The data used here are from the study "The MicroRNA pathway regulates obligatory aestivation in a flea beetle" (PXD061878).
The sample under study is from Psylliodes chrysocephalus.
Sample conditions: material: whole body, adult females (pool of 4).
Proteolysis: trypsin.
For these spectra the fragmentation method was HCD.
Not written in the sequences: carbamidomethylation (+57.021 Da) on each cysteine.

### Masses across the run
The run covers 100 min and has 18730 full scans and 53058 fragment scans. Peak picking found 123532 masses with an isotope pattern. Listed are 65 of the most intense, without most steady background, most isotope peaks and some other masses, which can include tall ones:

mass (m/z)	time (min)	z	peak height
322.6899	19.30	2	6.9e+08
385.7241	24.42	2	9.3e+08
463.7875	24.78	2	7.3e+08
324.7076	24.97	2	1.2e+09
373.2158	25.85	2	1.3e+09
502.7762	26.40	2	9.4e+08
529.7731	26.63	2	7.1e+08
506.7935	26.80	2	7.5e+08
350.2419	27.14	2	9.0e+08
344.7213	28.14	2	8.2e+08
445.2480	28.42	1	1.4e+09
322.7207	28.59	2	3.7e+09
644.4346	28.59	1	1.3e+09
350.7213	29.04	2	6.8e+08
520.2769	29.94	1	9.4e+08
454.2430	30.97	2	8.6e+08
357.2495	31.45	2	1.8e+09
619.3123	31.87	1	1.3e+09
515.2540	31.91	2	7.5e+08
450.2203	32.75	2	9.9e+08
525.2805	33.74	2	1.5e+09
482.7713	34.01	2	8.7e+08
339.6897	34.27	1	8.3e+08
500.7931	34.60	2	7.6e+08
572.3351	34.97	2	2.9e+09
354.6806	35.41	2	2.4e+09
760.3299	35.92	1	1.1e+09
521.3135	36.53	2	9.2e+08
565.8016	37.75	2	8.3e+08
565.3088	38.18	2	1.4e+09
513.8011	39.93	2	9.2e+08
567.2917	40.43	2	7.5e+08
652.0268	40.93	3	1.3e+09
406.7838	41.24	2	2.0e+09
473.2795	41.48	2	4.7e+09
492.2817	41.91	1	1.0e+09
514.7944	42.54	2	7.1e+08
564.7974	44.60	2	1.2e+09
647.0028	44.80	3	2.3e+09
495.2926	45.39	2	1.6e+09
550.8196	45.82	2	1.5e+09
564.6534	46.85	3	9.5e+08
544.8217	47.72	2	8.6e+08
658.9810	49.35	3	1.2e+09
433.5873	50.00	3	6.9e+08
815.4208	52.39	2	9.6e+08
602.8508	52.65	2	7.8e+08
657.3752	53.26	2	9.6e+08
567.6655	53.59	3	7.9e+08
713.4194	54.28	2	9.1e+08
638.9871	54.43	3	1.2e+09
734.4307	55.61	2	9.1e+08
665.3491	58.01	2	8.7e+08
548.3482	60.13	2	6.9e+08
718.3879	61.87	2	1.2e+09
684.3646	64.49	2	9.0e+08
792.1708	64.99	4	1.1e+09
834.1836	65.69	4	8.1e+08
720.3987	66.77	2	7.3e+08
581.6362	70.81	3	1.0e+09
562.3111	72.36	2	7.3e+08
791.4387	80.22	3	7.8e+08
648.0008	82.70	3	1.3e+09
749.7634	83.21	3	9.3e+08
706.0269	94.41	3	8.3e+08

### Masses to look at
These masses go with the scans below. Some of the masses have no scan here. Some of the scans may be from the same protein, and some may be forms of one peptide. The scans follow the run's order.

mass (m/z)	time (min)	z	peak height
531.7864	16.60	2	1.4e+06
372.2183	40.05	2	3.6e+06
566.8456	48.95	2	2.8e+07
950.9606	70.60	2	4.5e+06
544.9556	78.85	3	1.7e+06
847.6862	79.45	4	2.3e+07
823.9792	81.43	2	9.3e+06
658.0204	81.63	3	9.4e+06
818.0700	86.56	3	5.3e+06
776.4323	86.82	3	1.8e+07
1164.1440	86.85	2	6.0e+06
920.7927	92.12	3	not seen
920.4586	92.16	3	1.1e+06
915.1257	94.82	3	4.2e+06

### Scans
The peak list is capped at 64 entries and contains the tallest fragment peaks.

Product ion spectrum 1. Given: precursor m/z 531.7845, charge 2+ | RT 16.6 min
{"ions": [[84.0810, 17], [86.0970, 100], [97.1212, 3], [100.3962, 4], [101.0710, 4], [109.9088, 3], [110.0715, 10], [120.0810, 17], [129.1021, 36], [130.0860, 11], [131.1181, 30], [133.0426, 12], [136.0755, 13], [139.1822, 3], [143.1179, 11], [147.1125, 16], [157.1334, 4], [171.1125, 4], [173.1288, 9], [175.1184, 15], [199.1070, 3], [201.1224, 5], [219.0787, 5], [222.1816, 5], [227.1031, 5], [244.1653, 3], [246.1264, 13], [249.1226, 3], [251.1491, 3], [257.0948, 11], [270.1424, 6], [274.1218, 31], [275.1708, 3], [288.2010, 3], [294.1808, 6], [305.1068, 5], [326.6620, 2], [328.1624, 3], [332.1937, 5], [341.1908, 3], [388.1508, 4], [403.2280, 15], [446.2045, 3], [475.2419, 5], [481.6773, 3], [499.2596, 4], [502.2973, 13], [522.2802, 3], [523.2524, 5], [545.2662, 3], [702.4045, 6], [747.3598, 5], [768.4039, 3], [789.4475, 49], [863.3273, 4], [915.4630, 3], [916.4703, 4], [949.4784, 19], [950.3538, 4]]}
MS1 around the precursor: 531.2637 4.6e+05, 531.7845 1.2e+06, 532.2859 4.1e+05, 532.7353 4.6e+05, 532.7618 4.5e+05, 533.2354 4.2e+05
Rank 1: ICSTVVAGQK
Reliability: confident, 99%
Matched peaks:
86.0970	immonium L/I
789.4475	y8
129.1021	y1-H2O
274.1218	b2
949.4784	y9
84.0810	immonium K-NH3
147.1125	y1
403.2280	y4
246.1264	a2
502.2973	y5
133.0426	immonium C(cam)
130.0860	y1-NH3
143.1179	internal VA-CO
173.1288	internal TV-CO
702.4045	y7
332.1937	y3
475.2419	y9^2+
201.1224	internal TV
171.1125	internal VA
101.0710	immonium Q
275.1708	y2

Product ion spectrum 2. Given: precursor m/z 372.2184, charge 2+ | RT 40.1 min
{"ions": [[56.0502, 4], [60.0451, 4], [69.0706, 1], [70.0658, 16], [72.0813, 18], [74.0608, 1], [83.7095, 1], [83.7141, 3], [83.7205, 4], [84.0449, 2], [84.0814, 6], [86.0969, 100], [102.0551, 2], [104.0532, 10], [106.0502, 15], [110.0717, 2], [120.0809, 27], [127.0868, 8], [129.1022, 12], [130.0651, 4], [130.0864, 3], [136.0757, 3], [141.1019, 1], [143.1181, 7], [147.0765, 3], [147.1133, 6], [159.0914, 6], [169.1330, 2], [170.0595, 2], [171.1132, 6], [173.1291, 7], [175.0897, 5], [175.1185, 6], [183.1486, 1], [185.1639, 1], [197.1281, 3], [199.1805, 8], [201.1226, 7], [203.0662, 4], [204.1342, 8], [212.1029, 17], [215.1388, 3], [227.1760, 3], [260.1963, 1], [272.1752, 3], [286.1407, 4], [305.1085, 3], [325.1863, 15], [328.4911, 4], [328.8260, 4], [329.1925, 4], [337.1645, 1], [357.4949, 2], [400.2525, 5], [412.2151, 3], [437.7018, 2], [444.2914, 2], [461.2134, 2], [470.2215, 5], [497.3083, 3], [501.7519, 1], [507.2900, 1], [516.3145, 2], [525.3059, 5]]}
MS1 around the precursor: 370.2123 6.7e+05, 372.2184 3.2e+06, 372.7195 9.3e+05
Rank 1: no peptide assigned

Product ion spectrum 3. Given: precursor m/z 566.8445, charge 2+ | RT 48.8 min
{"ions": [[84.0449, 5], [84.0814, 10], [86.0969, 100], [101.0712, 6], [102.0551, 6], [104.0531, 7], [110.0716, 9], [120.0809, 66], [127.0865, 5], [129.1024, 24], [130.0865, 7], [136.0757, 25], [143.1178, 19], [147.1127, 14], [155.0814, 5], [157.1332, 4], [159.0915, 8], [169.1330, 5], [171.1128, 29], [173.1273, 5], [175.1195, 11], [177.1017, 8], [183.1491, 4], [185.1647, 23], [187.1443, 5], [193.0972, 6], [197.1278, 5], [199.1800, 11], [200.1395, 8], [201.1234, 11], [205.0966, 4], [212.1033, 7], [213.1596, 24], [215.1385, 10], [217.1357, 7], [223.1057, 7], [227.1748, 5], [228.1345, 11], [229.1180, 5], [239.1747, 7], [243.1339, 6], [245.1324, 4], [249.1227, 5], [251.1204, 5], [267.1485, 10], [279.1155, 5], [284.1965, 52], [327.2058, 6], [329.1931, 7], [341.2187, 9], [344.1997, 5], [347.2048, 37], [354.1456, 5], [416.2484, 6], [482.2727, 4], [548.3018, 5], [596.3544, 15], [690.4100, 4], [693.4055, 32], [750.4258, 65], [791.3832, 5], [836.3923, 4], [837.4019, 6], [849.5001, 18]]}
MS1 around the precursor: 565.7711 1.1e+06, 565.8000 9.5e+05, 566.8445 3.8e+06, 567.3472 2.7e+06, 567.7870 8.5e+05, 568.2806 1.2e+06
Rank 1: GILVGPPGLPGR
Reliability: confident, 99%
Matched peaks:
86.0969	immonium L/I
750.4258	y8
284.1965	b3
347.2048	y7^2+
693.4055	y7
171.1128	b2
213.1596	internal LV
185.1647	internal LV-CO
143.1178	a2
849.5001	y9
596.3544	y6
175.1195	y1
199.1800	internal IL-CO
329.1931	y3
227.1748	internal IL
155.0814	internal GP
127.0865	internal GP-CO
482.2727	y5-NH3

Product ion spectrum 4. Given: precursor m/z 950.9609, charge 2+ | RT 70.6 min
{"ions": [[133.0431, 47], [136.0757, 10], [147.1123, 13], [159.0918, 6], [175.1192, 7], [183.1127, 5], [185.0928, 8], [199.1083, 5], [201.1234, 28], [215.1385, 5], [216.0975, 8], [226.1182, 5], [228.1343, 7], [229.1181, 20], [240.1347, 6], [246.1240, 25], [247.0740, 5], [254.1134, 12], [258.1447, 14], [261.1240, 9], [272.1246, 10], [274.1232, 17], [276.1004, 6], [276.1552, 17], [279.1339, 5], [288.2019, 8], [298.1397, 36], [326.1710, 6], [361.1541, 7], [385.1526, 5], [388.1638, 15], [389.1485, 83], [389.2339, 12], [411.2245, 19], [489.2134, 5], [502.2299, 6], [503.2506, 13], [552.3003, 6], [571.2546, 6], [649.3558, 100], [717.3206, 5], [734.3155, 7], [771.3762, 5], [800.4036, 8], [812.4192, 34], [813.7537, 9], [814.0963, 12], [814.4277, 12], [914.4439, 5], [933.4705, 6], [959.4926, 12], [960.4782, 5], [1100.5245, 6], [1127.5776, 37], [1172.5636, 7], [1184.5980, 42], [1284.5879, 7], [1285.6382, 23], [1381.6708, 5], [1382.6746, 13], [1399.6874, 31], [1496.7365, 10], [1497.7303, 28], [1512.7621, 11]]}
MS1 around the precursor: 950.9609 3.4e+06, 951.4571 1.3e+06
Rank 1: DICINTGPAFYPYIEK
Reliability: confident, 99%
Matched peaks:
649.3558	y5
389.1485	b3
133.0431	immonium C(cam)
1184.5980	y10
1127.5776	y9
812.4192	y6
1399.6874	y12
201.1234	a2
1285.6382	y11
229.1181	b2
274.1232	internal IC
276.1552	y2
388.1638	internal CIN
258.1447	y2-H2O
503.2506	internal PYIE
147.1123	y1
1382.6746	y12-NH3
959.4926	y7
389.2339	y3
1512.7621	y13
136.0757	immonium Y
261.1240	internal YP
216.0975	internal NT
228.1343	internal IN
361.1541	a3
502.2299	b4
571.2546	internal FYPY
552.3003	y4
717.3206	b6
1381.6708	y12-H2O
489.2134	internal CINT
226.1182	internal GPA

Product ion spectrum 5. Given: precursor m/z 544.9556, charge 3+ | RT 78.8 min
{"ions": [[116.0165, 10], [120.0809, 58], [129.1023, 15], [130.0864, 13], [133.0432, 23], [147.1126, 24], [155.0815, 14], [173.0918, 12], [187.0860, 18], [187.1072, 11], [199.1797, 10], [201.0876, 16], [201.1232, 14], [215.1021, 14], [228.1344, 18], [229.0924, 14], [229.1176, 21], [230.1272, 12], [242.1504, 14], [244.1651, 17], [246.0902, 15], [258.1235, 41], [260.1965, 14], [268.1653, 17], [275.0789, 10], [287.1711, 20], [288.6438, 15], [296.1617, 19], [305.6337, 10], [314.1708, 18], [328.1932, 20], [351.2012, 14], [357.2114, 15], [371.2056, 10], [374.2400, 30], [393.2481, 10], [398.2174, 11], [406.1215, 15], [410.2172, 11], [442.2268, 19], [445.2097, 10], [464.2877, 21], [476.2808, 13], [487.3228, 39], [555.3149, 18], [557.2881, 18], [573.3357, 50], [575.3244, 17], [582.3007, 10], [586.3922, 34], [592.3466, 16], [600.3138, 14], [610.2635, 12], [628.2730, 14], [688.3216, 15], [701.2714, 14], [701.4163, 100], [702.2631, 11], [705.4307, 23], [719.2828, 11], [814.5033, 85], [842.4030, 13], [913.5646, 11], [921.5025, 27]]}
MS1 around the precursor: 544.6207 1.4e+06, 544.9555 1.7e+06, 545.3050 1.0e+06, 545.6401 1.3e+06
Rank 1: EAIMNCVIDVLNLK at M+1
Reliability: confident, 99%
Matched peaks:
701.4163	y6
814.5033	y7
487.3228	y4
586.3922	y5
374.2400	y3
147.1126	y1
133.0432	immonium C(cam)
442.2268	internal DVLN
296.1617	b3-H2O
314.1708	b3
244.1651	y4^2+
201.0876	b2
129.1023	y1-H2O
406.1215	internal MNC
357.2114	y3-NH3
701.2714	b6-H2O
260.1965	y2
130.0864	y1-NH3
173.0918	a2
719.2828	b6
913.5646	y8
702.2631	b6-NH3
445.2097	b4

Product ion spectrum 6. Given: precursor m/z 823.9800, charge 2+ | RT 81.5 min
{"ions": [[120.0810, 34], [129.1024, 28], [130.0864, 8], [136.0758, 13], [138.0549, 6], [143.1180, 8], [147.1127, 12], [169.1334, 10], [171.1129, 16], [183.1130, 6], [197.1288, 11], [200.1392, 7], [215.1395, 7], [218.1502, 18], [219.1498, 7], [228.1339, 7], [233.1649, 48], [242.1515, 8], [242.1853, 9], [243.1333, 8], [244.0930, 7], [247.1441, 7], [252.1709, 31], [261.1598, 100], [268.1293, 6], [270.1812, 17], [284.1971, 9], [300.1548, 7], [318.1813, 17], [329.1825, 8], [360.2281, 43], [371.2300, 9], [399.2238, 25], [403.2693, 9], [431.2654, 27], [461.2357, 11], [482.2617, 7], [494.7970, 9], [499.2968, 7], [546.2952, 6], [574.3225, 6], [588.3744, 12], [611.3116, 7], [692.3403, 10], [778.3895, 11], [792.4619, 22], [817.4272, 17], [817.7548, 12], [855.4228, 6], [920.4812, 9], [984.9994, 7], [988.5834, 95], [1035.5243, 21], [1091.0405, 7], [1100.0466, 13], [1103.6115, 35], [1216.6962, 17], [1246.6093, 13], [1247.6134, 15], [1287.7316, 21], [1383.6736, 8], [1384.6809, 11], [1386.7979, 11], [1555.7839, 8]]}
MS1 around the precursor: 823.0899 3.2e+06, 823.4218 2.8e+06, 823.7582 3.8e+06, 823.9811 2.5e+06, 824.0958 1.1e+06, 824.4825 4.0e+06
Rank 1: IFVALDPVGFSLQLK
Reliability: confident, 99%
Matched peaks:
261.1598	b2
988.5834	y9
233.1649	a2
360.2281	b3
1103.6115	y10
120.0810	immonium F
129.1024	y1-H2O
431.2654	b4
399.2238	internal VALD
792.4619	y7
1287.7316	y12
318.1813	internal FVA
1216.6962	y11
171.1129	internal VA
147.1127	y1
588.3744	y5
197.1288	internal PV
1386.7979	y13
169.1334	internal PV-CO
284.1971	internal VAL
371.2300	y3-NH3
494.7970	y9^2+
403.2693	a4
242.1853	y2-H2O
130.0864	y1-NH3
329.1825	internal SLQ
242.1515	internal LQ
143.1180	internal VA-CO
247.1441	internal FV
219.1498	internal FV-CO
300.1548	internal ALD

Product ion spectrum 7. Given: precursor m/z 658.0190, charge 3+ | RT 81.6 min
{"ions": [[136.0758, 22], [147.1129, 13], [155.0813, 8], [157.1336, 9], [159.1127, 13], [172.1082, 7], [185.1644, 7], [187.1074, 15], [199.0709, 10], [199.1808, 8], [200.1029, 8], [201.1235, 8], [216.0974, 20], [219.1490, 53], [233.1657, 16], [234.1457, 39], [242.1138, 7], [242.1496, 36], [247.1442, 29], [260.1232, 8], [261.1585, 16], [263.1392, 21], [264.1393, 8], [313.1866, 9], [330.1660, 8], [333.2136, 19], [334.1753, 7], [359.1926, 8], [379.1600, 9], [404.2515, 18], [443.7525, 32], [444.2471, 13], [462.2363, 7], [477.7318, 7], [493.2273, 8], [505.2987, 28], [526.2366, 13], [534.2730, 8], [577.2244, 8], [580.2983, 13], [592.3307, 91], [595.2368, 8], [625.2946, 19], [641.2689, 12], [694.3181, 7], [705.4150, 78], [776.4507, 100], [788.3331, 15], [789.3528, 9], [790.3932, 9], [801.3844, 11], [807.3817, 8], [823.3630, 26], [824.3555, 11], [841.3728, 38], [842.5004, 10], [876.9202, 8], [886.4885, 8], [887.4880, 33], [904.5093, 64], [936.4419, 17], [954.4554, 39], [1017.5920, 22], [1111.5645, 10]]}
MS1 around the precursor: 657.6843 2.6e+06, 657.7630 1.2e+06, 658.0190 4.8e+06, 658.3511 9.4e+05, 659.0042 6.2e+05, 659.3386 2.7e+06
Rank 1: VFSQYSEILQALSTAVSK at M+1
Reliability: confident, 99%
Matched peaks:
776.4507	y8
592.3307	y6
705.4150	y7
904.5093	y9
219.1490	a2
954.4554	b8
234.1457	y2
841.3728	b7
242.1496	internal LQ
887.4880	y9-NH3
443.7525	y9-H2O^2+
247.1442	b2
505.2987	y5
823.3630	b7-H2O
1017.5920	y10
136.0758	immonium Y
216.0974	internal SQ
333.2136	y3
625.2946	b5
404.2515	y4
936.4419	b8-H2O
187.1074	internal VS
147.1129	y1
444.2471	y9-NH3^2+
159.1127	internal VS-CO
313.1866	internal LQA
379.1600	internal SQY
493.2273	internal YSEI
330.1660	internal SEI
201.1235	internal LS
260.1232	internal STA
359.1926	internal STAV
200.1029	internal QA
334.1753	b3
694.3181	b6-H2O
242.1138	internal STA-H2O
462.2363	b4
172.1082	internal QA-CO

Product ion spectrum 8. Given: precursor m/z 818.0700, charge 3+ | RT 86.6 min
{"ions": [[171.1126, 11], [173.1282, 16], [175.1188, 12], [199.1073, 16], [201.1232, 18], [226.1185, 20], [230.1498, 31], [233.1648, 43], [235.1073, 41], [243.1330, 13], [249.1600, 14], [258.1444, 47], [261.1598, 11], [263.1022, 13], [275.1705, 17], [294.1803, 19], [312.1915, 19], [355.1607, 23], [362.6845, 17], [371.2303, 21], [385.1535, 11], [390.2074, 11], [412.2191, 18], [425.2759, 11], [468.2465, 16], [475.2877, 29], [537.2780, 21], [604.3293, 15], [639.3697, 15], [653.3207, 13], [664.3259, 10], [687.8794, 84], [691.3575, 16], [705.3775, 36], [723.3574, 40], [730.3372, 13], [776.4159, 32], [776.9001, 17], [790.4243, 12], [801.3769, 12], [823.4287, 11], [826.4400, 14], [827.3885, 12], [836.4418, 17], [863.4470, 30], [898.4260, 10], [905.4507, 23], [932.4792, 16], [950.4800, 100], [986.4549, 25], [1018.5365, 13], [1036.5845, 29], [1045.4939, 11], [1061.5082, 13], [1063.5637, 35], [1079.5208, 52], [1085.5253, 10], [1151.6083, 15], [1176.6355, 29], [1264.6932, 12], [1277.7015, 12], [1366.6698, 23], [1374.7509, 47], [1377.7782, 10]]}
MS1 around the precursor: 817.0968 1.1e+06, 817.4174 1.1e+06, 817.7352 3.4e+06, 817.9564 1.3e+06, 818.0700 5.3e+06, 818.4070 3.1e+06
Rank 1: DFPQELANAVSSLESSATESIQK at M+1
Reliability: confident, 99%
Matched peaks:
950.4800	y9
1079.5208	y10
258.1444	y2-NH3
235.1073	a2
705.3775	y6
776.4159	y7
863.4470	y8
475.2877	y4
986.4549	b9
355.1607	internal PQE
1366.6698	y13
371.2303	y3-NH3
275.1705	y2
468.2465	internal PQEL
604.3293	y5
263.1022	b2
653.3207	internal PQELAN
730.3372	b6
1061.5082	y10-H2O
801.3769	b7
1085.5253	b10

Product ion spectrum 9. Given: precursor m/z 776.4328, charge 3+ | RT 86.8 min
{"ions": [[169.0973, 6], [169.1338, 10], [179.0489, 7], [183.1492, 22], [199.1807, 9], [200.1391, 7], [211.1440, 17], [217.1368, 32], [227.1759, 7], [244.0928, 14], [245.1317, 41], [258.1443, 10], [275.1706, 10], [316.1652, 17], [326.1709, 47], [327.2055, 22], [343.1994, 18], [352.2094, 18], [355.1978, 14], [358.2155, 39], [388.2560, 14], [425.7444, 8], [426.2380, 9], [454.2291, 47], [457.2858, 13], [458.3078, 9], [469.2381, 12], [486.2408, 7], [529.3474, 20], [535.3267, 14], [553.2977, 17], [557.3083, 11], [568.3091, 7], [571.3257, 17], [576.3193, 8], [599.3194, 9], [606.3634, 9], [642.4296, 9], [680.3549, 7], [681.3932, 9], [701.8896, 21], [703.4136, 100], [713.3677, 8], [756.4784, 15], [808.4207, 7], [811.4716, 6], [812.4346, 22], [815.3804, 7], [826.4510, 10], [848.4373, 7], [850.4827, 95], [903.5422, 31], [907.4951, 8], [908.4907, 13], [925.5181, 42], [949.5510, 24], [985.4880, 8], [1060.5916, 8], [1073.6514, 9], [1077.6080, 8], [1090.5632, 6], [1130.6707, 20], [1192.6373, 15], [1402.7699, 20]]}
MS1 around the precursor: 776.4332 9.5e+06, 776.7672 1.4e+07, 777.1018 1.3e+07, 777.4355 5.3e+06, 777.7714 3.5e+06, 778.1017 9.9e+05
Rank 1: MILVNPSGIPLDQVFPAFLQK
Reliability: confident, 99%
Matched peaks:
703.4136	y6
850.4827	y7
454.2291	internal PLDQ
326.1709	internal PLD
925.5181	b9
245.1317	b2
358.2155	b3
217.1368	a2
949.5510	y8
183.1492	internal IP-CO
812.4346	b8
327.2055	internal LVN
701.8896	y12^2+
1402.7699	y12
352.2094	y6^2+
211.1440	internal IP
571.3257	b5
553.2977	internal PLDQV
316.1652	internal FPA
1192.6373	y10
244.0928	internal DQ
535.3267	y4
388.2560	y3
355.1978	internal PSGI
457.2858	b4
908.4907	b9-NH3
557.3083	internal PAFLQ
275.1706	y2
258.1443	y2-NH3
199.1807	internal IL-CO
606.3634	y5
1077.6080	y9
425.7444	y7^2+
1060.5916	y9-NH3
227.1759	internal IL
169.0973	internal PA

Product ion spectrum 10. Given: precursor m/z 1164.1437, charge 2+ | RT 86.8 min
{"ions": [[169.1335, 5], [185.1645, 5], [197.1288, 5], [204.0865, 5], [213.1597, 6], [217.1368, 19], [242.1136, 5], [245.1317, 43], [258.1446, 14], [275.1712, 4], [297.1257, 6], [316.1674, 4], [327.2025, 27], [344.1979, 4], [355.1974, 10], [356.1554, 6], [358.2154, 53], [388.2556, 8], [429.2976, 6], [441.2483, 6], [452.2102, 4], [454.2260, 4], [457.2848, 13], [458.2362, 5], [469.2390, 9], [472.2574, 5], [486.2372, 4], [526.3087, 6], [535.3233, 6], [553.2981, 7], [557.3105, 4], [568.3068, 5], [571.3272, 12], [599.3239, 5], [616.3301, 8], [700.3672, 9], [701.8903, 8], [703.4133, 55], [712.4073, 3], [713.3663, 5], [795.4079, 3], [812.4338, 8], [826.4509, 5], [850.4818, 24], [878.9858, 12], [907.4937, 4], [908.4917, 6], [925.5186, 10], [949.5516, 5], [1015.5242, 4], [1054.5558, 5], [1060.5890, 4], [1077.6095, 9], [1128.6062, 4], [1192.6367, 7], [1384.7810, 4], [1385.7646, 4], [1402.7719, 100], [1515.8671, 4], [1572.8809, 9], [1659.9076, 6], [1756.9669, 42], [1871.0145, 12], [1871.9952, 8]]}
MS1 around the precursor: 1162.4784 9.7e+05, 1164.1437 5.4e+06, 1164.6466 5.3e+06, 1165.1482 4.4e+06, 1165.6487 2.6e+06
Same neutral mass as scan 9, at another charge and at about the same time. Recurring here: scan 9's y4, y6, y7, y8, y9, y10, y12 and y12^2+.
Rank 1: MILVNPSGIPLDQVFPAFLQK
Reliability: confident, 99%
Matched peaks:
1402.7719	y12
703.4133	y6
358.2154	b3
245.1317	b2
1756.9669	y16
327.2025	internal LVN
850.4818	y7
217.1368	a2
258.1446	y2-NH3
457.2848	b4
571.3272	b5
1871.0145	y17
878.9858	y16^2+
355.1974	internal PSGI
925.5186	b9
1077.6095	y9
1572.8809	y14
700.3672	internal PLDQVF
388.2556	y3
701.8903	y12^2+
812.4338	b8
553.2981	internal PLDQV
1192.6367	y10
356.1554	internal NPSG
1659.9076	y15
213.1597	internal LV
535.3233	y4
908.4917	b9-NH3
242.1136	internal PSG
949.5516	y8
472.2574	internal QVFP
185.1645	internal LV-CO
344.1979	internal VFP
275.1712	y2
557.3105	internal PAFLQ
316.1674	internal FPA
1060.5890	y9-NH3
1515.8671	y13
795.4079	b8-NH3

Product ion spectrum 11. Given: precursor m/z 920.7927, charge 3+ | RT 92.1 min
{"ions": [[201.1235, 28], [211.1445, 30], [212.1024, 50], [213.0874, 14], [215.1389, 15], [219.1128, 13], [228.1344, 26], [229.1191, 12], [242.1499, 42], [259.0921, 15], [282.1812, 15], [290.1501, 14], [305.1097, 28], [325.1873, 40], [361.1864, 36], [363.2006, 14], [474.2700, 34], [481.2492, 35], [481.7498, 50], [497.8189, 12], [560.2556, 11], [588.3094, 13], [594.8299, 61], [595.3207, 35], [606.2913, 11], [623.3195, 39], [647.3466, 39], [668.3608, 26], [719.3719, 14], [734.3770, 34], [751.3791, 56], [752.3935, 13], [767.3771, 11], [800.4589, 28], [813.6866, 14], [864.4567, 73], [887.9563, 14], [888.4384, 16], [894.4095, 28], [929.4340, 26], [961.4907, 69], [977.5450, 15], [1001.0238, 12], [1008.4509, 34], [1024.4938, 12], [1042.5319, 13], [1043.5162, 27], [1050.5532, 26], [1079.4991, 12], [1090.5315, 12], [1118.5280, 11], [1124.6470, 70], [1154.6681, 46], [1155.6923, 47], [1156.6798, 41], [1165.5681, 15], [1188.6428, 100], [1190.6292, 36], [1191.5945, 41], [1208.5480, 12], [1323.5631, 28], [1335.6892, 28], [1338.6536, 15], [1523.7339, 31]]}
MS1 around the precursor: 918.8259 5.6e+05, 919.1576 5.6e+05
Rank 1: FAAAINPEDLMSYFPNILQLM[Oxidation]STR at M+2
Reliability: confident, 99%
Matched peaks:
1188.6428	y10
864.4567	y7
1124.6470	y10-CH4SO
594.8299	y10^2+
751.3791	y6
325.1873	internal INP
623.3195	y5
361.1864	b4
474.2700	b5
1335.6892	y11
800.4589	y7-CH4SO
929.4340	b9
668.3608	y11^2+
977.5450	y8
290.1501	b3
363.2006	y3
588.3094	b6
219.1128	b2
1042.5319	b10
1024.4938	b10-H2O
606.2913	y5-NH3

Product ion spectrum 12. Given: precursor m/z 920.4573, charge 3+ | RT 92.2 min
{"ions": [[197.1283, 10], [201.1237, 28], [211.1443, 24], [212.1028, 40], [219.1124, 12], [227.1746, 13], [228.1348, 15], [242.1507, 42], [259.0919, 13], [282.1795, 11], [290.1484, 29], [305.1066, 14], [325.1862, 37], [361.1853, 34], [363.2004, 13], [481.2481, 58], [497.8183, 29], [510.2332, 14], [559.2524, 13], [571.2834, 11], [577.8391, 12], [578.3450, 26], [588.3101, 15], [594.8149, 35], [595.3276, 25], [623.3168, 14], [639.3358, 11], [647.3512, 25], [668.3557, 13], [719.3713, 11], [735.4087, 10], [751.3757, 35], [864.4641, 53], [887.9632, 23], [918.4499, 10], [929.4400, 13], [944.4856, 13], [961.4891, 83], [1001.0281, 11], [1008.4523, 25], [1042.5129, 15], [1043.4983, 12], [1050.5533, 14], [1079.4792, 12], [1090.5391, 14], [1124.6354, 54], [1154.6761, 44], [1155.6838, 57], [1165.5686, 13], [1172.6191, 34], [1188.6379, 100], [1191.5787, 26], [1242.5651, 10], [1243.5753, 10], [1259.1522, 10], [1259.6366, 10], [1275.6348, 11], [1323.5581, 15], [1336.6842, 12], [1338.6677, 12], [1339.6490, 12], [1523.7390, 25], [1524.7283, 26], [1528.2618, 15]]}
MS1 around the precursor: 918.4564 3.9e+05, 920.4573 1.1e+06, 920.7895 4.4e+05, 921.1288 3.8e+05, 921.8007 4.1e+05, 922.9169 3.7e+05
Rank 1: FAAAINPEDLMSYFPNILQLM[Oxidation]STR at M+1
Reliability: confident, 99%
Matched peaks:
1188.6379	y10
1124.6354	y10-CH4SO
864.4641	y7
325.1862	internal INP
594.8149	y10^2+
751.3757	y6
361.1853	b4
290.1484	b3
1042.5129	b10
588.3101	b6
510.2332	y4
623.3168	y5
929.4400	b9
363.2004	y3
668.3557	y11^2+
219.1124	b2
571.2834	b6-NH3
1243.5753	b12-NH3
1242.5651	b12-H2O

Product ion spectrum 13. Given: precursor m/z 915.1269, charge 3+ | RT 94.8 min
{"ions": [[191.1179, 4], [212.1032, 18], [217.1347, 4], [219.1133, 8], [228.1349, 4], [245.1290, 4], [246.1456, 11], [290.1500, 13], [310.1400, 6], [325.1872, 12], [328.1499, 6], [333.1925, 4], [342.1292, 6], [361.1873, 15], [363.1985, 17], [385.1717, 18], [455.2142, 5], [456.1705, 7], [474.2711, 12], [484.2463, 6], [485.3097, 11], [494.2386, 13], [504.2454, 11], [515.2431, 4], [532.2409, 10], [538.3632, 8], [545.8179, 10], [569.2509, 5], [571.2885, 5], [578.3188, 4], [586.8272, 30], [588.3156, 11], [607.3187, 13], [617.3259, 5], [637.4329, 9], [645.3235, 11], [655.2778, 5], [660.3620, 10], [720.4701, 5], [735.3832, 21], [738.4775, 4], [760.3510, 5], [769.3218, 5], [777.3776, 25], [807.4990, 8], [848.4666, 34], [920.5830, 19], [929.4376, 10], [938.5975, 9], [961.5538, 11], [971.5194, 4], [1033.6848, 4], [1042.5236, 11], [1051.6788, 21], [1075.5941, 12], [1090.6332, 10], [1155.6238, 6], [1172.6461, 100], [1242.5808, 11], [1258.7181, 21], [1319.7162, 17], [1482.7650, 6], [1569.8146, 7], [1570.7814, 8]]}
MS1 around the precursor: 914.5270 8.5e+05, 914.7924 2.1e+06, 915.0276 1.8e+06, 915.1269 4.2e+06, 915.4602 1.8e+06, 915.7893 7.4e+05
Rank 1: FAAAINPEDLMSYFPNILQLMSTR at M+1
Reliability: confident, 99%
Matched peaks:
1172.6461	y10
848.4666	y7
586.8272	y10^2+
735.3832	y6
212.1032	internal NP
1319.7162	y11
363.1985	y3
361.1873	b4
290.1500	b3
607.3187	y5
494.2386	y4
474.2711	b5
1075.5941	y9
325.1872	internal INP
588.3156	b6
1242.5808	b12-H2O
1042.5236	b10
961.5538	y8
929.4376	b9
660.3620	y11^2+
219.1133	b2
456.1705	internal NPED
1569.8146	y13
342.1292	internal PED
1155.6238	y10-NH3
571.2885	b6-NH3
455.2142	internal PEDL
228.1349	internal IN
578.3188	y10-NH3^2+
245.1290	internal FP
333.1925	a4
217.1347	internal FP-CO
191.1179	a2

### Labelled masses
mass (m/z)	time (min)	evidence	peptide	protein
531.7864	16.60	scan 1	ICSTVVAGQK	Uncharacterized protein (A0A9P0GFZ1)
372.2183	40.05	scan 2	no label	-
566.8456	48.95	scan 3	GILVGPPGLPGR	Uncharacterized protein (A0A9P0GFZ1)
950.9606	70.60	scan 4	DICINTGPAFYPYIEK	Importin N-terminal domain-containing protein (A0A9P0GE21)
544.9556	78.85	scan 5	EAIMNCVIDVLNLK at M+1	Importin N-terminal domain-containing protein (A0A9P0GE21)
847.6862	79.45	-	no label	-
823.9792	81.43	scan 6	IFVALDPVGFSLQLK	Importin N-terminal domain-containing protein (A0A9P0GE21)
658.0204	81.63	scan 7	VFSQYSEILQALSTAVSK at M+1	Importin N-terminal domain-containing protein (A0A9P0GE21)
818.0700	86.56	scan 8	DFPQELANAVSSLESSATESIQK at M+1	Importin N-terminal domain-containing protein (A0A9P0GE21)
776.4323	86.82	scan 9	MILVNPSGIPLDQVFPAFLQK	Importin N-terminal domain-containing protein (A0A9P0GE21)
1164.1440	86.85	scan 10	MILVNPSGIPLDQVFPAFLQK	Importin N-terminal domain-containing protein (A0A9P0GE21)
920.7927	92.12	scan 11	FAAAINPEDLMSYFPNILQLM[Oxidation]STR at M+2	Importin N-terminal domain-containing protein (A0A9P0GE21)
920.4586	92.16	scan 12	FAAAINPEDLMSYFPNILQLM[Oxidation]STR at M+1	Importin N-terminal domain-containing protein (A0A9P0GE21)
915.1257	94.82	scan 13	FAAAINPEDLMSYFPNILQLMSTR at M+1	Importin N-terminal domain-containing protein (A0A9P0GE21)

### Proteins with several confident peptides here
- Scans 1 and 3: 2 peptides of Uncharacterized protein (PSYICH_LOCUS14360, A0A9P0GFZ1). These scans cover residues 33-54 of its 90 residues.
- Scans 4, 5, 6, 7, 8, 9, 10, 11, 12 and 13: 7 peptides of Importin N-terminal domain-containing protein (PSYICH_LOCUS9995, A0A9P0GE21). These scans cover residues 487-501, 691-706, 799-812, 850-873, 942-959, 976-996 and 1063-1085 of its 1089 residues.